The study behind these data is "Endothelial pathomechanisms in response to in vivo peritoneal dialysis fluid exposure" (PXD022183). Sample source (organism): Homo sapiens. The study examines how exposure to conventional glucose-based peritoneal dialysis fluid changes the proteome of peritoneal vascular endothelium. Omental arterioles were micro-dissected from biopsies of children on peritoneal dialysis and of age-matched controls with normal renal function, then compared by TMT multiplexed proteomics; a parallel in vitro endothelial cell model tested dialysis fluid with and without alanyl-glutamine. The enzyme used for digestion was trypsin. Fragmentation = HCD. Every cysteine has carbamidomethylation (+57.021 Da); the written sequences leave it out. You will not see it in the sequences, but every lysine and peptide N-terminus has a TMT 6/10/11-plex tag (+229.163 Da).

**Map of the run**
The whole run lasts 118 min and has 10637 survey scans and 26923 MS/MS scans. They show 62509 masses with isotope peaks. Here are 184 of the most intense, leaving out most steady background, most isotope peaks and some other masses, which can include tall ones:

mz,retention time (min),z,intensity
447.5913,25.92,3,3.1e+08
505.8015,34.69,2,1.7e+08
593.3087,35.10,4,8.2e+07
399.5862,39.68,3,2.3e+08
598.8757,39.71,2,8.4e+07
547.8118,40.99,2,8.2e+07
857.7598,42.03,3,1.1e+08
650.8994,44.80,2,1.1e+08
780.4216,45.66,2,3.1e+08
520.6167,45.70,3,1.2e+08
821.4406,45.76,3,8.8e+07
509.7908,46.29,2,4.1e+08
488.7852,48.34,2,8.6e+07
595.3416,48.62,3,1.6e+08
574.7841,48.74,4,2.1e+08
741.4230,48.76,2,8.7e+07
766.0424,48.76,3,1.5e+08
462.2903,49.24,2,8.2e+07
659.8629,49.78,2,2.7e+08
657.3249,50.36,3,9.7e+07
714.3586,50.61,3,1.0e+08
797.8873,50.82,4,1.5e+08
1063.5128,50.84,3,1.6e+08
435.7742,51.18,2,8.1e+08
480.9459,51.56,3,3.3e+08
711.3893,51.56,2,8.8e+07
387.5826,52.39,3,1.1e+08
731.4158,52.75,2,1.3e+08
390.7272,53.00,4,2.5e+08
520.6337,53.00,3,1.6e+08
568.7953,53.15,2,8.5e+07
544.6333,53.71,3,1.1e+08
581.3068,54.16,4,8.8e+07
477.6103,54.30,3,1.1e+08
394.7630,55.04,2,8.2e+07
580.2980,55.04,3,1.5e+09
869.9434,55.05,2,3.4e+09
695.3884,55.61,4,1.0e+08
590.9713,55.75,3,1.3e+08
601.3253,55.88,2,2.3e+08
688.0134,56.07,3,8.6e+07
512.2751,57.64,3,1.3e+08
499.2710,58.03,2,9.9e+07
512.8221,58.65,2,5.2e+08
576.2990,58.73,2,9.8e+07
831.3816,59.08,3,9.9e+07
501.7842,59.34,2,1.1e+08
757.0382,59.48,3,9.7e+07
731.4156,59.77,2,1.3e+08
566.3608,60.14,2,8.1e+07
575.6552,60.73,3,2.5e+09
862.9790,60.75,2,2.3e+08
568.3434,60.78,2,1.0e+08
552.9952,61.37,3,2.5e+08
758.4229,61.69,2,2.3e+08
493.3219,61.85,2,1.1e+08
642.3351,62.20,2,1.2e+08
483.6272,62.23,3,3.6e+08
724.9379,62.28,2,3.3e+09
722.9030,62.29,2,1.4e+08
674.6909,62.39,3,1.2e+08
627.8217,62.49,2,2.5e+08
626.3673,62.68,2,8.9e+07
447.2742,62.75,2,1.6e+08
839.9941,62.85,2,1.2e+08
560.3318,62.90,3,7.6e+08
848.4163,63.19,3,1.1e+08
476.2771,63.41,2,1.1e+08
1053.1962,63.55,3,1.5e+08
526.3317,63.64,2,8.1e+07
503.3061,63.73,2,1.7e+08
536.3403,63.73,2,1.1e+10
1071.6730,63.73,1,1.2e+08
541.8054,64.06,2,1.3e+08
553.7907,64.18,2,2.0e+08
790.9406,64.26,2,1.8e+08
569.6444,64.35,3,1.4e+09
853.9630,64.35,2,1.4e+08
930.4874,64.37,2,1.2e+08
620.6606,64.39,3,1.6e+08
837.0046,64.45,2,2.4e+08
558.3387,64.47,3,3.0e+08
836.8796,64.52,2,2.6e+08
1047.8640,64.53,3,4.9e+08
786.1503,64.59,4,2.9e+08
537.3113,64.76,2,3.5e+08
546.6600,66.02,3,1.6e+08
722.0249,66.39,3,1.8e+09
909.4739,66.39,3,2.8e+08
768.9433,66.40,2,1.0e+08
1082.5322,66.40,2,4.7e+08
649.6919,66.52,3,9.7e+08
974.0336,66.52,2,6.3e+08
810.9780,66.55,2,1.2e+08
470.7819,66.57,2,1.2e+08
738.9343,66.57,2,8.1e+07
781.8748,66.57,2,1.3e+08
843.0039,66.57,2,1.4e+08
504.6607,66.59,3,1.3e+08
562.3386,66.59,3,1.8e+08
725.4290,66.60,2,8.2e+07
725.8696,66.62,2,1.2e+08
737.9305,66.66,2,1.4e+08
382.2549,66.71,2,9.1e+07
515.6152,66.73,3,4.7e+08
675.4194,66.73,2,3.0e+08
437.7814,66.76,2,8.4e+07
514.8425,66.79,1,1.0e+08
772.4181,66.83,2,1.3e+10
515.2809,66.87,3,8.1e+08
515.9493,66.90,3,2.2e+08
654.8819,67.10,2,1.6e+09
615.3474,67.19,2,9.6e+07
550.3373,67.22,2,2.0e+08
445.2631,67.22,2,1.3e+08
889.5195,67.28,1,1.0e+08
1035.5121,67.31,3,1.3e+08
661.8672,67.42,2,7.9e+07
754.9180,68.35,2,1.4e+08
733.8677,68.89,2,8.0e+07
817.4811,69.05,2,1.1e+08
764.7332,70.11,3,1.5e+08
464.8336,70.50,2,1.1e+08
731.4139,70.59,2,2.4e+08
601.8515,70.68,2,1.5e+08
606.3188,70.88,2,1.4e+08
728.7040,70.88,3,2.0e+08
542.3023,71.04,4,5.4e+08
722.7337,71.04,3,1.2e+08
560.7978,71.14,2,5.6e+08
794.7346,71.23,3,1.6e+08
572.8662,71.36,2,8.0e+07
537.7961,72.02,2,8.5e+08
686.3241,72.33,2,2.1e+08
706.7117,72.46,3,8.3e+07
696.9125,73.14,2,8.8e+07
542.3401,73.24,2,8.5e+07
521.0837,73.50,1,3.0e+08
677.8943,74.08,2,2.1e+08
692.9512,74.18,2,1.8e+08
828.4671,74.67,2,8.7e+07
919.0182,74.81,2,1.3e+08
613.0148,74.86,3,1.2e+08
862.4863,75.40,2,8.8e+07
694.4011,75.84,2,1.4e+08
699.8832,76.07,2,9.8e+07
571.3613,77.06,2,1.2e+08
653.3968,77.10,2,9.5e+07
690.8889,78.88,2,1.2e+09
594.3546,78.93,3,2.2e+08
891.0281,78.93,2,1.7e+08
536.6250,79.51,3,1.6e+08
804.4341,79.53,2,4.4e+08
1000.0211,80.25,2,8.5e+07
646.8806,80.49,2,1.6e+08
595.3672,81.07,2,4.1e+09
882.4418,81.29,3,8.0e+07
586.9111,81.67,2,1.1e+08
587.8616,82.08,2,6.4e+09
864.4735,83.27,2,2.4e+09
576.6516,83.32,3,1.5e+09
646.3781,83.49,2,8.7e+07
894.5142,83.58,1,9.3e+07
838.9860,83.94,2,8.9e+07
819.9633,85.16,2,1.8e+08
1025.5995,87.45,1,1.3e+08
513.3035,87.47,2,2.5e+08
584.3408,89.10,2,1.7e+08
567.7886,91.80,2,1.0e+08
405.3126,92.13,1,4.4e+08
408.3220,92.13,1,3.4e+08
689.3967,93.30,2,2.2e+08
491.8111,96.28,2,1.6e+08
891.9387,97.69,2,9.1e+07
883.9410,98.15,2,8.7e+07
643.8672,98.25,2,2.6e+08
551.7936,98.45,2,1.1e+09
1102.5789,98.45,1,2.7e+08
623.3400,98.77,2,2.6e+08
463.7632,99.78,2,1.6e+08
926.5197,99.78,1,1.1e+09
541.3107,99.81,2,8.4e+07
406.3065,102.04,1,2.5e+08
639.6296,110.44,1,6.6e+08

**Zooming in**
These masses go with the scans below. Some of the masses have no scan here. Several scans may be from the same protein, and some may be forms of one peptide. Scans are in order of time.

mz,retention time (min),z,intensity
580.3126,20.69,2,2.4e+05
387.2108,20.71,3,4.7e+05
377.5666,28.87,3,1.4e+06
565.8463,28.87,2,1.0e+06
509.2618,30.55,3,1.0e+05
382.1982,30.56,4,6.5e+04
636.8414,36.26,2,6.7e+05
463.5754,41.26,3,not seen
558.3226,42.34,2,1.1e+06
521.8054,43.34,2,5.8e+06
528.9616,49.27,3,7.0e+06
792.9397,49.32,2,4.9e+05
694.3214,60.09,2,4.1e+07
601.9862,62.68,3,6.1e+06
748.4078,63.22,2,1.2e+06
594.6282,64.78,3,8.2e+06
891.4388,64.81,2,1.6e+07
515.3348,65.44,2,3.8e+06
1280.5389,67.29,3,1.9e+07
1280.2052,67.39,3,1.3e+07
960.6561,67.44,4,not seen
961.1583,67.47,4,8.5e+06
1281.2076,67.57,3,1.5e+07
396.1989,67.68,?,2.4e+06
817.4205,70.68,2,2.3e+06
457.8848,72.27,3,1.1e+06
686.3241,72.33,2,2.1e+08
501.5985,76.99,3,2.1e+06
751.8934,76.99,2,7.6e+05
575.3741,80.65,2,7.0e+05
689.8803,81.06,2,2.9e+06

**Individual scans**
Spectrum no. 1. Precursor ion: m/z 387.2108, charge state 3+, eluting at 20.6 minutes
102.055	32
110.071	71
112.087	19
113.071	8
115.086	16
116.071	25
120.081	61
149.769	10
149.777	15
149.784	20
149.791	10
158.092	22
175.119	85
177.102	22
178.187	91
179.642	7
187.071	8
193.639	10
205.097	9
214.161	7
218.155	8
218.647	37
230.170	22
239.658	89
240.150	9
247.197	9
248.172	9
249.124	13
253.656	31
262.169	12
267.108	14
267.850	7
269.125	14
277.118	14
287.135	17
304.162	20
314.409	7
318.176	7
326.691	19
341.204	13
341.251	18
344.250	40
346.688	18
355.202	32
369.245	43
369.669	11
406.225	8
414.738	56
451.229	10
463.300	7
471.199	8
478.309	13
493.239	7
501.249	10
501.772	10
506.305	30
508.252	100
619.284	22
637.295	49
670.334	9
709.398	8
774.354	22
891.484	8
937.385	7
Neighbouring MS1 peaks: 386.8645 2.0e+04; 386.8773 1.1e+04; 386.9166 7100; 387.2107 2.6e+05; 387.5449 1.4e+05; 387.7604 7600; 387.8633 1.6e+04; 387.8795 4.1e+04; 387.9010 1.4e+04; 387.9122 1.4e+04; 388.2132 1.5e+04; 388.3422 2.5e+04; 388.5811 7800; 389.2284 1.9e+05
Assignments:
175.12 y1
304.16 y2
451.23 y3
508.25 y4
637.30 y5
774.35 y6
193.64 b1^2
262.17 b2^2
326.69 b3^2
709.40 b4
355.20 b4^2
158.09 y1-17
287.14 y2-17
619.28 y5-18
506.31 b2-17
253.66 b2-17^2
318.18 b3-17^2
346.69 b4-17^2
177.10 GF-28 internal
187.07 EG internal
205.10 GF internal
249.12 FE-28 internal
267.11 HE internal
277.12 FE internal
471.20 HEGF internal
102.06 Imm-E
110.07 Imm-H
112.09 Imm-R-17
120.08 Imm-F
230.17 whole tag
Candidates: {"RHEGFER": "almost certain"}
Source protein: Spectrin alpha chain, erythrocytic 1 (SPTA1, P02549)

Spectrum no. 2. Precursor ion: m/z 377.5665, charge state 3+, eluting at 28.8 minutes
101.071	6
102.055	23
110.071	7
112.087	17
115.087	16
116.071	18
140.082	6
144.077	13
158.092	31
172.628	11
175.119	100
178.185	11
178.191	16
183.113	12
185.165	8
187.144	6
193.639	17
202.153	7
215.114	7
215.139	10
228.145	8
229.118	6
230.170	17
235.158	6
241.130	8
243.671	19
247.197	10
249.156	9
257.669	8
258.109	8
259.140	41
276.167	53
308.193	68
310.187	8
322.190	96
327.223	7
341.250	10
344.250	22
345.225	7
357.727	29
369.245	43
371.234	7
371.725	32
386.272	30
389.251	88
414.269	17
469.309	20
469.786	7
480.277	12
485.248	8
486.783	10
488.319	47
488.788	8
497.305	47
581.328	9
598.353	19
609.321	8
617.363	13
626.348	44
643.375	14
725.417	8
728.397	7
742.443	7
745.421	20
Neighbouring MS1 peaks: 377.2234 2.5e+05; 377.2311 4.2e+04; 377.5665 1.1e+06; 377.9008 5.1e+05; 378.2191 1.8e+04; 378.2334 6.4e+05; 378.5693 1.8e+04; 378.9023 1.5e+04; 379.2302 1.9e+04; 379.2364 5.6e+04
Assignments:
175.12 y1
276.17 y2
389.25 y3
488.32 y4
617.36 y5
745.42 y6
386.27 b1
193.64 b1^2
257.67 b2^2
643.38 b3
322.19 b3^2
742.44 b4
371.73 b4^2
158.09 y1-17
259.14 y2-17
728.40 y6-17
497.31 b2-17
249.16 b2-17^2
626.35 b3-17
725.42 b4-17
469.79 b6-18^2
187.14 LT-28 internal
215.14 LT internal
229.12 EV internal
258.11 QE internal
101.07 Imm-Q
102.06 Imm-E
112.09 Imm-R-17
230.17 whole tag
Candidates: {"RQEVLTR": "almost certain"}
Source protein: Spectrin alpha chain, erythrocytic 1 (SPTA1, P02549)

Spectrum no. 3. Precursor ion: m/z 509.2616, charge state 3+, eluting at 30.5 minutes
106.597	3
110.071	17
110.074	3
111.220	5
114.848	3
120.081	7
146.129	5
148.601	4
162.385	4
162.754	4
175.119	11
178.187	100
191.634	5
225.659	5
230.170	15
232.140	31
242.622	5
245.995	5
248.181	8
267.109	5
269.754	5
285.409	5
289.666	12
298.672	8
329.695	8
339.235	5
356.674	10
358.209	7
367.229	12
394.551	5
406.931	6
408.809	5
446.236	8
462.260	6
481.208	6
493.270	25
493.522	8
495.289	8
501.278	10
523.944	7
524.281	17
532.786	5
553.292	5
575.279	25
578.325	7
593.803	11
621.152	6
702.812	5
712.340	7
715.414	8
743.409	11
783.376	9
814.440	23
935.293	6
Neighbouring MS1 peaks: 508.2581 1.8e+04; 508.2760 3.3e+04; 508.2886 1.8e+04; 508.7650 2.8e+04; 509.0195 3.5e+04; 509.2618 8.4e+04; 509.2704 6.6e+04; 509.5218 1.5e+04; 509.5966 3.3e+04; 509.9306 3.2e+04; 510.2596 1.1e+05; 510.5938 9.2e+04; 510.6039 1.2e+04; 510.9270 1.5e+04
Assignments:
175.12 y1
232.14 y2
446.24 y4
575.28 y5
712.34 y6
356.67 y6^2
783.38 y7
367.23 b1
495.29 b2
298.67 b3^2
743.41 b4
814.44 b5
578.33 b3-18
289.67 b3-18^2
339.24 a1
715.41 a4
481.21 HEVD internal
110.07 Imm-H
120.08 Imm-F
230.17 whole tag
Candidates: {"HQTFAHEVDGR": "almost certain"}
Source protein: Spectrin alpha chain, erythrocytic 1 (SPTA1, P02549)

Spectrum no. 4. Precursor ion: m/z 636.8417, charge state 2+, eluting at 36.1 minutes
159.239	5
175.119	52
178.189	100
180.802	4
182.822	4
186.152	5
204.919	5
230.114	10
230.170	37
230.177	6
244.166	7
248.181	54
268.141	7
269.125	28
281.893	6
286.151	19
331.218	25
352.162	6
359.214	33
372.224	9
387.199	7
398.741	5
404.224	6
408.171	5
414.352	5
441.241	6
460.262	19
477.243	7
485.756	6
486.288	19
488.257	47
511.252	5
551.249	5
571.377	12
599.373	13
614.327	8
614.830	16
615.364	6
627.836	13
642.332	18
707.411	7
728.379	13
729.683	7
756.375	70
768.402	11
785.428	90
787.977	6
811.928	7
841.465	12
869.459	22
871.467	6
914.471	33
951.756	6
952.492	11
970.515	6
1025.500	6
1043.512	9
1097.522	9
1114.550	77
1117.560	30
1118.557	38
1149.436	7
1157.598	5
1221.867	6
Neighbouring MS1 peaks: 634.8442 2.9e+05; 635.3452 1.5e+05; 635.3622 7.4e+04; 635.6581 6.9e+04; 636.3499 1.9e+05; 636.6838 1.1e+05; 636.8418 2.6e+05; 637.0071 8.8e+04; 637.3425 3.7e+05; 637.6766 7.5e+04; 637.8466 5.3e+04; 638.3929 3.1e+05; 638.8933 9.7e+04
Assignments:
175.12 y1
404.22 y3
785.43 y7
914.47 y8
359.21 b1
488.26 b2
642.33 b4
756.38 b5
869.46 b6
970.52 b7
286.15 y2-17
387.20 y3-17
614.33 y5-17
768.40 y7-17
952.49 b7-18
331.22 a1
460.26 a2
728.38 a5
841.47 a6
627.84 p-18^2
230.11 TQ internal
269.13 PGN internal
230.17 whole tag
Candidates: {"EEPGNITQR": "almost certain"}
Source protein: Spectrin alpha chain, erythrocytic 1 (SPTA1, P02549)

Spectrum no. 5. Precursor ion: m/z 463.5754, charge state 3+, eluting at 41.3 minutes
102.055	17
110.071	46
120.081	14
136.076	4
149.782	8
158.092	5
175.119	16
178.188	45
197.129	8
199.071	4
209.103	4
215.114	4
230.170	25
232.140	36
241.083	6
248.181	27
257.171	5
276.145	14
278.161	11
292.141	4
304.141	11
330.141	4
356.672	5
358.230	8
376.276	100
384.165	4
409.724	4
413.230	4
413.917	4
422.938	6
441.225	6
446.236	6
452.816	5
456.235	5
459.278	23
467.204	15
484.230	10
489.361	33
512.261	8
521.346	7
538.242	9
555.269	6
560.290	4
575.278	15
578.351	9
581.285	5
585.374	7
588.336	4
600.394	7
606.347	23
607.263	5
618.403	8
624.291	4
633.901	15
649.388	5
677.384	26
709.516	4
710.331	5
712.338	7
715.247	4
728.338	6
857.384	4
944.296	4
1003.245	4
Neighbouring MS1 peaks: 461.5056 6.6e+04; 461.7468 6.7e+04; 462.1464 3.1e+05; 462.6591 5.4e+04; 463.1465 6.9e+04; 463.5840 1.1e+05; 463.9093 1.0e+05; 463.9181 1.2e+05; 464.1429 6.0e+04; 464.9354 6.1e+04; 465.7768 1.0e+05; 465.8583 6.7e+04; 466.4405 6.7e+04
Against scan 3, this peptide measures about 137.06 Da lighter. Shared peaks include scan 3's y1, y2, y4, y5, y6 and y6^2. Shifted by that mass: scan 3's b2 to 358.23 (b1 here), b4 to 606.35 (b3 here), b5 to 677.38 (b4 here).
Assignments:
175.12 y1
232.14 y2
446.24 y4
575.28 y5
712.34 y6
356.67 y6^2
358.23 b1
459.28 b2
606.35 b3
677.38 b4
158.09 y1-17
215.11 y2-17
330.14 y3-17
588.34 b3-18
578.35 a3
649.39 a4
102.06 Imm-E
110.07 Imm-H
120.08 Imm-F
230.17 whole tag
Candidates: {"QTFAHEVDGR": "almost certain"}
Source protein: Spectrin alpha chain, erythrocytic 1 (SPTA1, P02549)

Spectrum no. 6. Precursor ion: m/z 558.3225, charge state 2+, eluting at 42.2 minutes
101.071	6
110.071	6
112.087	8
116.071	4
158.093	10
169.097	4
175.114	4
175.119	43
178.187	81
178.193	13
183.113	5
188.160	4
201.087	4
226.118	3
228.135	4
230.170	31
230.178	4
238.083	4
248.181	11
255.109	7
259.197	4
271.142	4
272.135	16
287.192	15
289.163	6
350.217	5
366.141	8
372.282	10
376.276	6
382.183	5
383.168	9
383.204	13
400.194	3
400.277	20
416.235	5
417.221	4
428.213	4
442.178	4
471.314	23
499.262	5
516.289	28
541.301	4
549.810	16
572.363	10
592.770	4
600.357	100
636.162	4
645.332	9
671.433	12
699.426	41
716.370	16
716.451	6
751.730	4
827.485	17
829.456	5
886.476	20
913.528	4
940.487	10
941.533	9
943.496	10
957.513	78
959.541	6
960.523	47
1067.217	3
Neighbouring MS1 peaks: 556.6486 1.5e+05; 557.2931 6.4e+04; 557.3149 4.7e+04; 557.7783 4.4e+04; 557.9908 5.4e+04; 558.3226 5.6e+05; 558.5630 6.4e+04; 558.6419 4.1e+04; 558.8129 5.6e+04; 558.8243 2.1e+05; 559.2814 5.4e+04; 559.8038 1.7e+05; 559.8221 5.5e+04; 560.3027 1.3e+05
Assignments:
175.12 y1
289.16 y2
417.22 y3
516.29 y4
645.33 y5
716.37 y6
829.46 y7
287.19 b1
400.28 b2
471.31 b3
600.36 b4
699.43 b5
827.49 b6
941.53 b7
158.09 y1-17
272.14 y2-17
400.19 y3-17
499.26 y4-17
259.20 a1
372.28 a2
572.36 a4
671.43 a5
913.53 a7
549.81 p-17^2
201.09 AE internal
228.14 VQ internal
428.21 AEVQ internal
101.07 Imm-Q
112.09 Imm-R-17
230.17 whole tag
Candidates: {"GLAEVQNR": "almost certain"}
Source protein: Spectrin alpha chain, erythrocytic 1 (SPTA1, P02549)

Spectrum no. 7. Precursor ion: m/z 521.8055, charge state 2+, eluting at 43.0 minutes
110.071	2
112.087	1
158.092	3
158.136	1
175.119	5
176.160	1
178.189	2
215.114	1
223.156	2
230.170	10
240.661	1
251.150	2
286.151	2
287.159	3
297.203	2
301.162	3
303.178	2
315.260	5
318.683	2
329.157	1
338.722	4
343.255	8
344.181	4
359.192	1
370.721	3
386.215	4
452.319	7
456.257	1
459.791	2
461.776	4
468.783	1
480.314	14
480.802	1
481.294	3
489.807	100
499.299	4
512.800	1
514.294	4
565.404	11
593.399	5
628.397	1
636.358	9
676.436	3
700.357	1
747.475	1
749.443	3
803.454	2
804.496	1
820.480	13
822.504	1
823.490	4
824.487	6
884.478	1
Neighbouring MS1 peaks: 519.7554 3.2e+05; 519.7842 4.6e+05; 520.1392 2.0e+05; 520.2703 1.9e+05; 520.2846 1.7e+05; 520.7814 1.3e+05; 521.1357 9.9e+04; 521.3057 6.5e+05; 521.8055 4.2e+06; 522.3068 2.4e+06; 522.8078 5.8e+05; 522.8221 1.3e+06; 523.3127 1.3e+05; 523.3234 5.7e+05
Assignments:
175.12 y1
303.18 y3
700.36 y6
343.26 b1
480.31 b2
593.40 b3
370.72 b4^2
158.09 y1-17
215.11 y2-17
286.15 y3-17
386.22 y4-64
499.30 y5-64
636.36 y6-64
676.44 b4-64
747.48 b5-64
804.50 b6-64
315.26 a1
452.32 a2
565.40 a3
489.81 p-64^2
512.80 p-18^2
110.07 Imm-H
112.09 Imm-R-17
230.17 whole tag
Candidates: {"LHIM[+15.9949]AGR": "more likely than not", "IHLM[+15.9949]AGR": "less likely"}
The sequence fits with Ile and with Leu.
Source protein: Hemopexin (HPX, P02790) (or a close relative)

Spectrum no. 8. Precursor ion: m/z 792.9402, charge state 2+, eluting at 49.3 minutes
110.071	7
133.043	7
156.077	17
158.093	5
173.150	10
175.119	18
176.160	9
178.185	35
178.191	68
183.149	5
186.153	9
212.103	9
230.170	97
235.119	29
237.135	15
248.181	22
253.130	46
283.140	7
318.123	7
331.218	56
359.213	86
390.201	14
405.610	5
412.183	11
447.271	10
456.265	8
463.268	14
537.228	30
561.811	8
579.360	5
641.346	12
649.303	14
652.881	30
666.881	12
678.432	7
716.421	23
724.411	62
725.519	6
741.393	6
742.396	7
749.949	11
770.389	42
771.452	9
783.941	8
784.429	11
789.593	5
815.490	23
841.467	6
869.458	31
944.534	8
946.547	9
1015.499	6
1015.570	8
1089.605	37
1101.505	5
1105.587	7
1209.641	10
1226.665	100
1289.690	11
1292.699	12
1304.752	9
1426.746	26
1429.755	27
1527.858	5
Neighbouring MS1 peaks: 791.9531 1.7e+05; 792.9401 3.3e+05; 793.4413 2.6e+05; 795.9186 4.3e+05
Assignments:
156.08 y1
253.13 y2
463.27 y4
716.42 y6
815.49 y7
944.53 y8
1015.57 y9
1226.67 y11
359.21 b1
456.27 b2
641.35 b4
770.39 b5
869.46 b6
561.81 b8^2
666.88 b10^2
235.12 y2-18
1209.64 y11-17
1105.59 b8-17
331.22 a1
742.40 a5
841.47 a6
783.94 p-18^2
784.43 p-17^2
212.10 PN internal
283.14 PNA internal
412.18 PNAE internal
110.07 Imm-H
230.17 whole tag
Candidates: {"EPNAEVPRPIPH": "almost certain"}
Source protein: OCIA domain-containing protein 1 (OCIAD1, Q9NX40)

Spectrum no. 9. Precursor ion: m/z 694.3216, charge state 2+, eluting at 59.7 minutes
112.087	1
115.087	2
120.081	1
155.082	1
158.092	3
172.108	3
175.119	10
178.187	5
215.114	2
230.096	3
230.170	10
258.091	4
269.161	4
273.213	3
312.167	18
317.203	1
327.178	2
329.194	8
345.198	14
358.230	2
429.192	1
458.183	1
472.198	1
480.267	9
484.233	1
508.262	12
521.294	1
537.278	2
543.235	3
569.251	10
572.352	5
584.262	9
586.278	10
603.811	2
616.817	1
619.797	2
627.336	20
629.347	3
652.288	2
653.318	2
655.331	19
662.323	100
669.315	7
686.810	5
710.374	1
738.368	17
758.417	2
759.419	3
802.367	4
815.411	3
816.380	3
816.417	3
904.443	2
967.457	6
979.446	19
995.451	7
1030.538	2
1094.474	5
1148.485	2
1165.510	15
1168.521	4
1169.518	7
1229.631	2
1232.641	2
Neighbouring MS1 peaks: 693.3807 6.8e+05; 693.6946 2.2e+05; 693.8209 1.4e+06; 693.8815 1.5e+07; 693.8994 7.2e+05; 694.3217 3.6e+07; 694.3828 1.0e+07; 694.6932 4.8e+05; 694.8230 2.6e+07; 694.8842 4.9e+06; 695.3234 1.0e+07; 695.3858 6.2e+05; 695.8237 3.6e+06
Assignments:
175.12 y1
329.19 y3
586.28 y5
345.20 b1
508.26 b2
655.33 b3
802.37 b4
158.09 y1-17
215.11 y2-17
312.17 y3-17
472.20 y4-17
569.25 y5-17
669.32 y6-64
816.38 y7-64
979.45 y8-64
738.37 b4-64
995.45 b6-64
317.20 a1
480.27 a2
627.34 a3
662.32 p-64^2
112.09 Imm-R-17
120.08 Imm-F
230.17 whole tag
Candidates: {"DYFM[+15.9949]PCPGR": "almost certain"}
Source protein: Hemopexin (HPX, P02790)
Likely also present: QGVDADINGLR [z=2] - y5 572.35, b4 629.35, y7 758.42, b6 815.41

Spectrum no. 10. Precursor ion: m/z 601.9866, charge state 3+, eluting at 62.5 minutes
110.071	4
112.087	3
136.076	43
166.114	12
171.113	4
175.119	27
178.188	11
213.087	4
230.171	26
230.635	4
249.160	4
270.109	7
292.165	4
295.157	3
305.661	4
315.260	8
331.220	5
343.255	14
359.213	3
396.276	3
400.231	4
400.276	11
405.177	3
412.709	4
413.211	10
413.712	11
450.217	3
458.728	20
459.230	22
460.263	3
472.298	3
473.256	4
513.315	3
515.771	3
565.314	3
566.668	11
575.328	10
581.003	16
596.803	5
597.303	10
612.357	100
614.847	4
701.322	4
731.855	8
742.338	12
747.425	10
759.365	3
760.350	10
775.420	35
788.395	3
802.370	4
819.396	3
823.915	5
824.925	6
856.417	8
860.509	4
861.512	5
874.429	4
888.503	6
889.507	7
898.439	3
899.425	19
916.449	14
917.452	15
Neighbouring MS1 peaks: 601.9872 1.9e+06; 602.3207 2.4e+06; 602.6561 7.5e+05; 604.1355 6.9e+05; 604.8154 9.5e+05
Assignments:
175.12 y1
331.22 y2
166.11 y2^2
460.26 y3
230.64 y3^2
295.16 y4^2
819.40 y6
916.45 y7
458.73 y7^2
596.80 y9^2
343.26 b1
400.28 b2
612.36 b4
775.42 b5
888.50 b6
701.32 y5-17
802.37 y6-17
898.44 y7-18
899.43 y7-17
450.22 y7-17^2
315.26 a1
747.43 a5
860.51 a6
213.09 PD internal
270.11 GPD internal
742.34 PTEEER internal
112.09 Imm-R-17
136.08 Imm-Y
230.17 whole tag
459.23 y7^2+i
917.45 y7+i
Candidates: {"IGPDYIPTEEERR": "almost certain"}
Source protein: OCIA domain-containing protein 1 (OCIAD1, Q9NX40)

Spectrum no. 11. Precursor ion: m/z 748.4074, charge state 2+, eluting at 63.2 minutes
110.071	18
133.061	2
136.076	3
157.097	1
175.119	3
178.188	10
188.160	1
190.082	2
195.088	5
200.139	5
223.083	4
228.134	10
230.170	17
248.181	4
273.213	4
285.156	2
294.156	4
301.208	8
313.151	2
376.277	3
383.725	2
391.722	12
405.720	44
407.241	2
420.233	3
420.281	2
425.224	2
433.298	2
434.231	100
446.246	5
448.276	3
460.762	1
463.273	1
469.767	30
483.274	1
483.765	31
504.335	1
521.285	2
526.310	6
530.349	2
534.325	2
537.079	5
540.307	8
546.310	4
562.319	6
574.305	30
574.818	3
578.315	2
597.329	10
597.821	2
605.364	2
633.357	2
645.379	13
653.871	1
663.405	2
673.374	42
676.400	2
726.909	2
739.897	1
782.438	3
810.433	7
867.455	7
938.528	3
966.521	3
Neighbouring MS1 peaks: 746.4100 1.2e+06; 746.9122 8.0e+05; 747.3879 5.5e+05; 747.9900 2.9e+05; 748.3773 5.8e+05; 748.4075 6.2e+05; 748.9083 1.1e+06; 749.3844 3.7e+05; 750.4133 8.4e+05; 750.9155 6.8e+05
Assignments:
133.06 y1
190.08 y2
446.25 b2
574.31 b3
673.37 b4
810.43 b5
867.46 b6
434.23 b6^2
966.52 b7
483.77 b7^2
540.31 b8^2
597.33 b9^2
653.87 b10^2
285.16 y3-18
425.22 b6-18^2
546.31 a3
645.38 a4
782.44 a5
938.53 a7
739.90 p-17^2
157.10 GV internal
195.09 HG internal
200.14 QV-28 internal
228.13 QV internal
294.16 VHG internal
407.24 HGVI internal
110.07 Imm-H
230.17 whole tag
Candidates: {"SEQVHGVINLGN": "almost certain"}
Source protein: Spectrin alpha chain, erythrocytic 1 (SPTA1, P02549)

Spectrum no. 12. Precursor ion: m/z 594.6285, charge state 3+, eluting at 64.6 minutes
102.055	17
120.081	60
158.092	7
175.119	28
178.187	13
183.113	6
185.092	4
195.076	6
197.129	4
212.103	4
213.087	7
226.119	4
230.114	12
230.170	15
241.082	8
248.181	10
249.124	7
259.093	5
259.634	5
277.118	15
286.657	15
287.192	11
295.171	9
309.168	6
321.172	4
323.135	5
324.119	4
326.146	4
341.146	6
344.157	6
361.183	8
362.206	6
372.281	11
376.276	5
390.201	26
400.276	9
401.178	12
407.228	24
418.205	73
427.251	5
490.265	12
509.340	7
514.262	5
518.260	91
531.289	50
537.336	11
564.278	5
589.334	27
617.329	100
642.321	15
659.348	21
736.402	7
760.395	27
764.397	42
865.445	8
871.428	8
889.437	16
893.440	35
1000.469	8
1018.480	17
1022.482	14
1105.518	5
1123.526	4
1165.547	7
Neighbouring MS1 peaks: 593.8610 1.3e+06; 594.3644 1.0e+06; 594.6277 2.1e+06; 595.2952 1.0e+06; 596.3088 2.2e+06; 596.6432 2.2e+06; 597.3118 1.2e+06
Assignments:
175.12 y1
361.18 y3
418.21 y4
531.29 y5
659.35 y6
760.40 y7
889.44 y8
1018.48 y9
1165.55 y10
390.20 b1
518.26 b2
617.33 b3
764.40 b4
893.44 b5
1022.48 b6
1123.53 b7
158.09 y1-17
344.16 y3-17
401.18 y4-17
514.26 y5-17
642.32 y6-17
321.17 y6-18^2
871.43 y8-18
1000.47 y9-18
1105.52 b7-18
362.21 a1
490.27 a2
589.33 a3
736.40 a4
865.45 a5
212.10 TQ-18 internal
230.11 TQ internal
241.08 EE-18 internal
249.12 FE-28 internal
259.09 EE internal
277.12 FE internal
102.06 Imm-E
120.08 Imm-F
230.17 whole tag
Candidates: {"CQVFEETQIGGER": "almost certain"}
Source protein: T-complex protein 1 subunit eta (CCT7, Q99832)

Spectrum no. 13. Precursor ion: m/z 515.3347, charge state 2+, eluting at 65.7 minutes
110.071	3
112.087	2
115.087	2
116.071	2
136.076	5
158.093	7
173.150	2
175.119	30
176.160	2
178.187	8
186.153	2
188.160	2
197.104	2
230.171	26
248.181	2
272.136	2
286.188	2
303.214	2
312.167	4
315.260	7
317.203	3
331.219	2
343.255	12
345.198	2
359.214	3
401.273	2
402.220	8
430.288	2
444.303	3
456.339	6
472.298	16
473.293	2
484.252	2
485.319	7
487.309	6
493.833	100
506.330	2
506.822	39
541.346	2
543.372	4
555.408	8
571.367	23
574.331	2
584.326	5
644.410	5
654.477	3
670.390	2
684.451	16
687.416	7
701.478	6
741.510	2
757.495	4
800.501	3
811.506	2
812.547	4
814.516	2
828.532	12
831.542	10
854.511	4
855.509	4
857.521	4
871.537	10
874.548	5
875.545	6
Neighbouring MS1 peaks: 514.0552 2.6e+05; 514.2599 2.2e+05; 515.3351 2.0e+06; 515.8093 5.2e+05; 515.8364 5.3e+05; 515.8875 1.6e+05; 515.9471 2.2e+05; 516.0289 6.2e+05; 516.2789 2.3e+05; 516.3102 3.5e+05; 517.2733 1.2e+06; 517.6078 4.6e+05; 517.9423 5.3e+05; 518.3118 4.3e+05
Assignments:
175.12 y1
574.33 y5
687.42 y6
343.26 b1
456.34 b2
555.41 b3
654.48 b4
741.51 b5
158.09 y1-17
272.14 y2-17
670.39 y6-17
315.26 a1
506.33 p-18^2
506.82 p-17^2
112.09 Imm-R-17
230.17 whole tag
Candidates: {"LIVVSNR": "almost certain"}
Source protein: Signal transducer and activator of transcription 2 (STAT2, P52630)

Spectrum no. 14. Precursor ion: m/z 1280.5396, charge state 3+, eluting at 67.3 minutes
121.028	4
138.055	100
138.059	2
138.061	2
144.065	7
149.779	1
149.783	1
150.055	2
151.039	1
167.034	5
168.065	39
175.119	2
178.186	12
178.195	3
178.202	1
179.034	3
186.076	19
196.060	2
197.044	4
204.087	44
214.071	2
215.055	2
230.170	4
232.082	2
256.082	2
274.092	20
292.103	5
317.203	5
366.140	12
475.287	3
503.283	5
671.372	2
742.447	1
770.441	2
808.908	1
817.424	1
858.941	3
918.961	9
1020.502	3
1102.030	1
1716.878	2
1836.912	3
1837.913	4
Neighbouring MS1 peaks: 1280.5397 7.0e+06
Assignments:
175.12 y1
317.20 b1
503.28 b2
671.37 b4
770.44 b5
475.29 a2
742.45 a5
138.06 ox HexNAc fragment
144.07 ox HexNAc fragment
168.07 ox HexNAc-2H2O
186.08 ox HexNAc-H2O
204.09 ox HexNAc
274.09 ox NeuAc-H2O
292.10 ox NeuAc
366.14 ox HexHexNAc
817.42 Y0^2
918.96 Y1^2
1020.50 Y2^2
1836.91 Y1
230.17 whole tag
1837.91 Y1+i
Candidates: {"SWPAVGN[+2204.7724]CSSALR as its M+1 isotope": "highly likely"}
Source protein: Hemopexin (HPX, P02790)

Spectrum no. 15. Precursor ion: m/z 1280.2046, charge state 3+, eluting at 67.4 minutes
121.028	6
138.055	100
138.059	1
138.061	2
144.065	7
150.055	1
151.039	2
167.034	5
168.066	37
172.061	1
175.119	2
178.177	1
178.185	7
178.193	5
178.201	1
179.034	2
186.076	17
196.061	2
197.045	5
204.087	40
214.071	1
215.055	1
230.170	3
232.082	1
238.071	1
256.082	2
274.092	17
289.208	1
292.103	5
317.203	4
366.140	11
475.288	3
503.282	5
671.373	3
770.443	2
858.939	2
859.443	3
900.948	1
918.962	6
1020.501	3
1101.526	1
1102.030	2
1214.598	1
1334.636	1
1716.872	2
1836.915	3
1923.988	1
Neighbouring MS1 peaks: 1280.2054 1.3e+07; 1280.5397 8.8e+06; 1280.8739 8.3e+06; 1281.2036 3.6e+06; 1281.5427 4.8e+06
Assignments:
175.12 y1
317.20 b1
503.28 b2
671.37 b4
770.44 b5
289.21 a1
475.29 a2
138.06 ox HexNAc fragment
144.07 ox HexNAc fragment
168.07 ox HexNAc-2H2O
186.08 ox HexNAc-H2O
204.09 ox HexNAc
274.09 ox NeuAc-H2O
292.10 ox NeuAc
366.14 ox HexHexNAc
918.96 Y1^2
1020.50 Y2^2
1836.92 Y1
230.17 whole tag
Candidates: {"SWPAVGN[+2204.7724]CSSALR": "highly likely"}
Source protein: Hemopexin (HPX, P02790)

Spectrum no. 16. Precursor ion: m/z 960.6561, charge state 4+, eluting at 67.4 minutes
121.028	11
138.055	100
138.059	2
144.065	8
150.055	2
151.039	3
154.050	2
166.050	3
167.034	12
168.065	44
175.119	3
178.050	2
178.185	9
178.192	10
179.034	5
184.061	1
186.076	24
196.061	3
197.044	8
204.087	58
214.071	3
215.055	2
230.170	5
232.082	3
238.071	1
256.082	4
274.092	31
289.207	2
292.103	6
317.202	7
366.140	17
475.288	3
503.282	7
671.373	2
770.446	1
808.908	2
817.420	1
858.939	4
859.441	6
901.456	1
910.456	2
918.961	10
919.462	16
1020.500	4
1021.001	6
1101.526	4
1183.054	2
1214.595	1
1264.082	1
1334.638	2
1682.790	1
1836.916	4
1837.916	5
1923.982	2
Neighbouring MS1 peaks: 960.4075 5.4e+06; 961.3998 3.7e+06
Assignments:
175.12 y1
317.20 b1
503.28 b2
671.37 b4
770.45 b5
1101.53 b8
289.21 a1
475.29 a2
138.06 ox HexNAc fragment
144.07 ox HexNAc fragment
168.07 ox HexNAc-2H2O
186.08 ox HexNAc-H2O
204.09 ox HexNAc
274.09 ox NeuAc-H2O
292.10 ox NeuAc
366.14 ox HexHexNAc
817.42 Y0^2
918.96 Y1^2
1020.50 Y2^2
1836.92 Y1
230.17 whole tag
919.46 Y1^2+i
1021.00 Y2^2+i
1837.92 Y1+i
Candidates: {"SWPAVGN[+2204.7724]CSSALR as its M+1 isotope": "highly likely"}
Source protein: Hemopexin (HPX, P02790)

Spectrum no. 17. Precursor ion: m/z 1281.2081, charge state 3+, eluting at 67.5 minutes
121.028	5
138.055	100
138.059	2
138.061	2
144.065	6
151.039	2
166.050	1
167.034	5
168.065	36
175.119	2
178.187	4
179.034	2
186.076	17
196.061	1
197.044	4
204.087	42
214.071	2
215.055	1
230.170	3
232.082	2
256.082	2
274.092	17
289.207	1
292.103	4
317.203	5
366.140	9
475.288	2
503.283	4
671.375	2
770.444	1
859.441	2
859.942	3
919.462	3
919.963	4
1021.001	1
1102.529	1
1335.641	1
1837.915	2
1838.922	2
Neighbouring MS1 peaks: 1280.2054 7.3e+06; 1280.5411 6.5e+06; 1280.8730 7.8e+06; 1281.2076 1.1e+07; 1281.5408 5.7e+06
Assignments: no ion series assigned
Candidates: unknown

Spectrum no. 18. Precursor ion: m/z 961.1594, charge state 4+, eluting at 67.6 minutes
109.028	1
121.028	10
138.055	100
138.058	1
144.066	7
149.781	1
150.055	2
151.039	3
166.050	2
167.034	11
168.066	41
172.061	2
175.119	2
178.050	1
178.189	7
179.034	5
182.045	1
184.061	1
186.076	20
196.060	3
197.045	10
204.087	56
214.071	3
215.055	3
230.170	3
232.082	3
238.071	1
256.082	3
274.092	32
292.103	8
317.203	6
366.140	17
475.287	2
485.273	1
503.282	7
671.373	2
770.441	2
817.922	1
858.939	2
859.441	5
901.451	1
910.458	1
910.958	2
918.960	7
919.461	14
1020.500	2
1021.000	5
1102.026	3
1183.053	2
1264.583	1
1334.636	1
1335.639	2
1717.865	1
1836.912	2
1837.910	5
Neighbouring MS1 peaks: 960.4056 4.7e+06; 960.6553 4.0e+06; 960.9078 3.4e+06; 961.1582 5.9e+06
Assignments:
175.12 y1
317.20 b1
503.28 b2
671.37 b4
770.44 b5
485.27 b2-18
475.29 a2
138.06 ox HexNAc fragment
144.07 ox HexNAc fragment
168.07 ox HexNAc-2H2O
186.08 ox HexNAc-H2O
204.09 ox HexNAc
274.09 ox NeuAc-H2O
292.10 ox NeuAc
366.14 ox HexHexNAc
918.96 Y1^2
1020.50 Y2^2
1836.91 Y1
230.17 whole tag
919.46 Y1^2+i
1837.91 Y1+i
Candidates: {"SWPAVGNCSSALR with an N-glycan of about 2206 Da, composition not settled, taking the precursor as the M+2 isotope peak": "highly likely"}
Source protein: Hemopexin (HPX, P02790)

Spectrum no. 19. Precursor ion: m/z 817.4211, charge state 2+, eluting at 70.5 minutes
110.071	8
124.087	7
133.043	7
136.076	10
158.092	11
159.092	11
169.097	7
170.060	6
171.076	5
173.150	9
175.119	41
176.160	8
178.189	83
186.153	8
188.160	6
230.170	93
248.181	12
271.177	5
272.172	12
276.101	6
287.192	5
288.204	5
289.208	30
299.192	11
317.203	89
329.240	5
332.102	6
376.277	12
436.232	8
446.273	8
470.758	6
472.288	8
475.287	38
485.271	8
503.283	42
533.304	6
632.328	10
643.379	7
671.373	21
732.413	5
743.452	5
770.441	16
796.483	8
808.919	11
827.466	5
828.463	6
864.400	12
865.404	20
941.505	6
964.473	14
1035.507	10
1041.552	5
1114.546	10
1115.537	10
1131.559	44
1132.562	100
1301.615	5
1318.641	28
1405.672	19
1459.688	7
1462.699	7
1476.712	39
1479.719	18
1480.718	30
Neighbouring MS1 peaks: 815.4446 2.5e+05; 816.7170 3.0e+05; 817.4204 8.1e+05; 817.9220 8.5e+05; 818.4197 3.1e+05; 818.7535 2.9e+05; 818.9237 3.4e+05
Assignments:
175.12 y1
288.20 y2
446.27 y4
533.30 y5
864.40 y8
1131.56 y11
317.20 b1
503.28 b2
671.37 b4
770.44 b5
827.47 b6
941.51 b7
158.09 y1-17
271.18 y2-17
485.27 b2-18
289.21 a1
475.29 a2
643.38 a4
332.10 GNC internal
133.04 Imm-C(cam)
159.09 Imm-W
230.17 whole tag
Candidates: {"SWPAVGNCSSALR": "almost certain"}
Source protein: Hemopexin (HPX, P02790)

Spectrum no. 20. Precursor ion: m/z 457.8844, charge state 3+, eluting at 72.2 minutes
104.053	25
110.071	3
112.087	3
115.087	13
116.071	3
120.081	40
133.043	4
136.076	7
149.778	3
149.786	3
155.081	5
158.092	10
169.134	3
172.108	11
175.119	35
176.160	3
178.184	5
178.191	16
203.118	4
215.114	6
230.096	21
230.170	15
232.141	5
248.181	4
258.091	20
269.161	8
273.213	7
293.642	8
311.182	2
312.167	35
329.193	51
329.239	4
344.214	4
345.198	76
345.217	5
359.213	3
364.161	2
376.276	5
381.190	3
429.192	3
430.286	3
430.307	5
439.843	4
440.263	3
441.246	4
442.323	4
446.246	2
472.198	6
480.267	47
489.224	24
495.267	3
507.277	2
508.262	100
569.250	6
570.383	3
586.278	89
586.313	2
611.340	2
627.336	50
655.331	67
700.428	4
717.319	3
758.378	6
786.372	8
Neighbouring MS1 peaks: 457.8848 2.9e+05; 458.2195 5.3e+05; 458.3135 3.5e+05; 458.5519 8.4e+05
Relative to scan 9, this peptide measures about 16.00 Da lighter. The peaks in common include that scan's b1, b2, b3, y1, y3 and y5. Moved by the same mass: that scan's b4 to 786.37.
Assignments:
175.12 y1
232.14 y2
329.19 y3
489.22 y4
586.28 y5
293.64 y5^2
717.32 y6
345.20 b1
508.26 b2
655.33 b3
786.37 b4
158.09 y1-17
215.11 y2-17
311.18 y3-18
312.17 y3-17
472.20 y4-17
569.25 y5-17
480.27 a2
627.34 a3
758.38 a4
155.08 PG internal
230.10 PC-28 internal
258.09 PC internal
104.05 Imm-M
112.09 Imm-R-17
120.08 Imm-F
133.04 Imm-C(cam)
136.08 Imm-Y
230.17 whole tag
Candidates: {"DYFMPCPGR": "almost certain"}
Source protein: Hemopexin (HPX, P02790)

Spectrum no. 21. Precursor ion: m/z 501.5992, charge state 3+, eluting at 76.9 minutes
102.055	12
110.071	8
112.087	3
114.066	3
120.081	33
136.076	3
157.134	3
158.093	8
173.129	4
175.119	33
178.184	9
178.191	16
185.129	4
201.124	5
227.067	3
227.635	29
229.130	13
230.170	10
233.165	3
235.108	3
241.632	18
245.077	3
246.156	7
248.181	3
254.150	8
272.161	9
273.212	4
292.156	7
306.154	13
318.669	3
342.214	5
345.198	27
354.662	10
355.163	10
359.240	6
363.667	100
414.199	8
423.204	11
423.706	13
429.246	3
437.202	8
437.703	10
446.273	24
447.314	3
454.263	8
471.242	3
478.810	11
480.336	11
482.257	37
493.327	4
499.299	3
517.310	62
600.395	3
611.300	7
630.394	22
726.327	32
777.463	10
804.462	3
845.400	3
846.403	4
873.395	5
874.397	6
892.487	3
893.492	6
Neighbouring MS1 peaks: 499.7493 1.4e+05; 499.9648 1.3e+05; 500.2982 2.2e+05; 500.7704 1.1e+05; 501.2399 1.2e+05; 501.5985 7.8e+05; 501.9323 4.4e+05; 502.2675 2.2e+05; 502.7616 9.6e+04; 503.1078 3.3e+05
Assignments:
175.12 y1
246.16 y2
359.24 y3
446.27 y4
517.31 y5
630.39 y6
777.46 y7
892.49 y8
345.20 b1
482.26 b2
241.63 b2^2
611.30 b3
306.15 b3^2
726.33 b4
363.67 b4^2
873.40 b5
437.20 b5^2
158.09 y1-17
229.13 y2-17
342.21 y3-17
429.25 y4-17
499.30 y5-18
354.66 b4-18^2
454.26 a2
845.40 a5
157.13 LA-28 internal
173.13 SL-28 internal
185.13 LA internal
201.12 SL internal
227.07 ED-18 internal
245.08 ED internal
254.15 LAS-18 internal
272.16 LAS internal
102.06 Imm-E
110.07 Imm-H
112.09 Imm-R-17
120.08 Imm-F
230.17 whole tag
Candidates: {"DHEDFLASLAR": "almost certain"}
Source protein: Spectrin alpha chain, erythrocytic 1 (SPTA1, P02549)

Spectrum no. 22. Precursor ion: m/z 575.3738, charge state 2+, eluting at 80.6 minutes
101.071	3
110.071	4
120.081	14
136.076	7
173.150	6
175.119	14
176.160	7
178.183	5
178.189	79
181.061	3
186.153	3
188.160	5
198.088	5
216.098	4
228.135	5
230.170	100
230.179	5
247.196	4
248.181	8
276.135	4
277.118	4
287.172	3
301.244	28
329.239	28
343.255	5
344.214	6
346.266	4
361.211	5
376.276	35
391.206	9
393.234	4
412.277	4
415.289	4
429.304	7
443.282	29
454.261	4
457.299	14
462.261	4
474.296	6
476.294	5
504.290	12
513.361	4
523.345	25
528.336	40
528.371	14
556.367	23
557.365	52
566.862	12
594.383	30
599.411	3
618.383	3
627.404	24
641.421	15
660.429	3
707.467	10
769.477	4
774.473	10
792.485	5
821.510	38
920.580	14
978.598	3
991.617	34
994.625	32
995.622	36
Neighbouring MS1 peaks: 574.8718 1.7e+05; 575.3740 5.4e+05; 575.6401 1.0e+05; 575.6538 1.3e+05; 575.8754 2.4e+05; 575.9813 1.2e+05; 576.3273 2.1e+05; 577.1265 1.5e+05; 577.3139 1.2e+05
Assignments:
376.28 y1
523.35 y2
594.38 y3
821.51 y6
329.24 b1
457.30 b3
556.37 b4
627.40 b5
774.47 b6
301.24 a1
429.30 a3
528.37 a4
599.41 a5
566.86 p-17^2
228.14 AGV internal
120.08 Imm-F
230.17 whole tag
Candidates: {"VAGVAFK": "highly likely"}
Source protein: T-complex protein 1 subunit eta (CCT7, Q99832)

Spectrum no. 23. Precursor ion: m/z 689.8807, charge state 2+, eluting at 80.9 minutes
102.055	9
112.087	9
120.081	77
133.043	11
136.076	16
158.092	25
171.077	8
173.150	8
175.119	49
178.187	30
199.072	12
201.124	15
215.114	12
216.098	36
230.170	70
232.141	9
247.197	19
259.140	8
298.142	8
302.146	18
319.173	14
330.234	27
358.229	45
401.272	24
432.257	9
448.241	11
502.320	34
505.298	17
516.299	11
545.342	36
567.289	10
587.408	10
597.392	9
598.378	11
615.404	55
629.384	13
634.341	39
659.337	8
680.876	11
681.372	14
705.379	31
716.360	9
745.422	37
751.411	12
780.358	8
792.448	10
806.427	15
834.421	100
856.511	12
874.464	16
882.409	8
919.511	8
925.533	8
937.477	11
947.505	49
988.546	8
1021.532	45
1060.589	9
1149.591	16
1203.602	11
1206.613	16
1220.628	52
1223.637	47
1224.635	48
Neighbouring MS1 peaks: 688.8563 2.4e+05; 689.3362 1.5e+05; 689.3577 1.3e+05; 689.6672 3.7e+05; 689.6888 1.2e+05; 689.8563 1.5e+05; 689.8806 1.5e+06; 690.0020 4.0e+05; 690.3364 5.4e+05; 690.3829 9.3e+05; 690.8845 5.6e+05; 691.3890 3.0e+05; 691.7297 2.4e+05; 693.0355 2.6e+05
Assignments:
175.12 y1
232.14 y2
319.17 y3
432.26 y4
545.34 y5
745.42 y7
874.46 y8
1021.53 y9
358.23 b1
505.30 b2
634.34 b3
705.38 b4
834.42 b5
947.51 b6
1060.59 b7
158.09 y1-17
215.11 y2-17
302.15 y3-17
330.23 a1
806.43 a5
919.51 a6
680.88 p-18^2
681.37 p-17^2
201.12 LS internal
102.06 Imm-E
112.09 Imm-R-17
120.08 Imm-F
230.17 whole tag
Candidates: {"QFEAELLSGR": "almost certain"}
Source protein: Pyridoxal kinase (PDXK, O00764)

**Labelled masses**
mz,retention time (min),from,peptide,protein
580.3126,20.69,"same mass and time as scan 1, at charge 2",RHEGFER,SPTA1
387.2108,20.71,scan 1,RHEGFER,SPTA1
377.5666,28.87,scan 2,RQEVLTR,SPTA1
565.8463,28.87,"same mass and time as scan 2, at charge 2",RQEVLTR,SPTA1
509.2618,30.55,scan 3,HQTFAHEVDGR,SPTA1
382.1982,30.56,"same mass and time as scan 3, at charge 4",HQTFAHEVDGR,SPTA1
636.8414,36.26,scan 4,EEPGNITQR,SPTA1
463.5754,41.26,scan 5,QTFAHEVDGR,SPTA1
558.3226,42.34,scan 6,GLAEVQNR,SPTA1
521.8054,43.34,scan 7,LHIM[+15.9949]AGR (I or L uncertain),HPX (or a close relative)
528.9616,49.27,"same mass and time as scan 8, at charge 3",EPNAEVPRPIPH,OCIAD1
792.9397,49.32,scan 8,EPNAEVPRPIPH,OCIAD1
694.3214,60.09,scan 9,DYFM[+15.9949]PCPGR,HPX
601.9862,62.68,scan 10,IGPDYIPTEEERR,OCIAD1
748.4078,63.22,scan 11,SEQVHGVINLGN,SPTA1
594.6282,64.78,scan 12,CQVFEETQIGGER,CCT7
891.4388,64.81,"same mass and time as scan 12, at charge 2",CQVFEETQIGGER,CCT7
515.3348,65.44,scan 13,LIVVSNR,STAT2
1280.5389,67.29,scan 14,SWPAVGN[+2204.7724]CSSALR as its M+1 isotope,HPX
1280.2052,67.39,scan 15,SWPAVGN[+2204.7724]CSSALR,HPX
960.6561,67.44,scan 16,SWPAVGN[+2204.7724]CSSALR as its M+1 isotope,HPX
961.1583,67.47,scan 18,"SWPAVGNCSSALR with an N-glycan of about 2206 Da, composition not settled, taking the precursor as the M+2 isotope peak",HPX
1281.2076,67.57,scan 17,unknown,-
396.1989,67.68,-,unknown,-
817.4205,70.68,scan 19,SWPAVGNCSSALR,HPX
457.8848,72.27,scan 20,DYFMPCPGR,HPX
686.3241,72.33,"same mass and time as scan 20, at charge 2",DYFMPCPGR,HPX
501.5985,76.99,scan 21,DHEDFLASLAR,SPTA1
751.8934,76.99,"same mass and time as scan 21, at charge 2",DHEDFLASLAR,SPTA1
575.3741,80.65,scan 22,VAGVAFK,CCT7
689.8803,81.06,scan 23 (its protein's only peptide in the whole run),QFEAELLSGR,PDXK (rests on one peptide)

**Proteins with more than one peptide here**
- Scans 1, 2, 3, 4, 5, 6, 11 and 21: 8 peptides of Spectrin alpha chain, erythrocytic 1 (SPTA1, P02549). These scans cover residues 28-34, 718-725, 1048-1056, 1224-1230, 1541-1563 and 2084-2094 of its 2419 residues.
- Scans 7, 9, 14, 15, 16, 18, 19 and 20: 3 peptides of Hemopexin (HPX, P02790). These scans cover residues 181-193, 226-234 and 372-378 of its 462 residues. 1 of the peptides could also come from a close relative.
- Scans 8 and 10: 2 peptides of OCIA domain-containing protein 1 (OCIAD1, Q9NX40). These scans cover residues 9-33 of its 245 residues.
- Scans 12 and 22: 2 peptides of T-complex protein 1 subunit eta (CCT7, Q99832). These scans cover residues 211-217 and 345-357 of its 543 residues.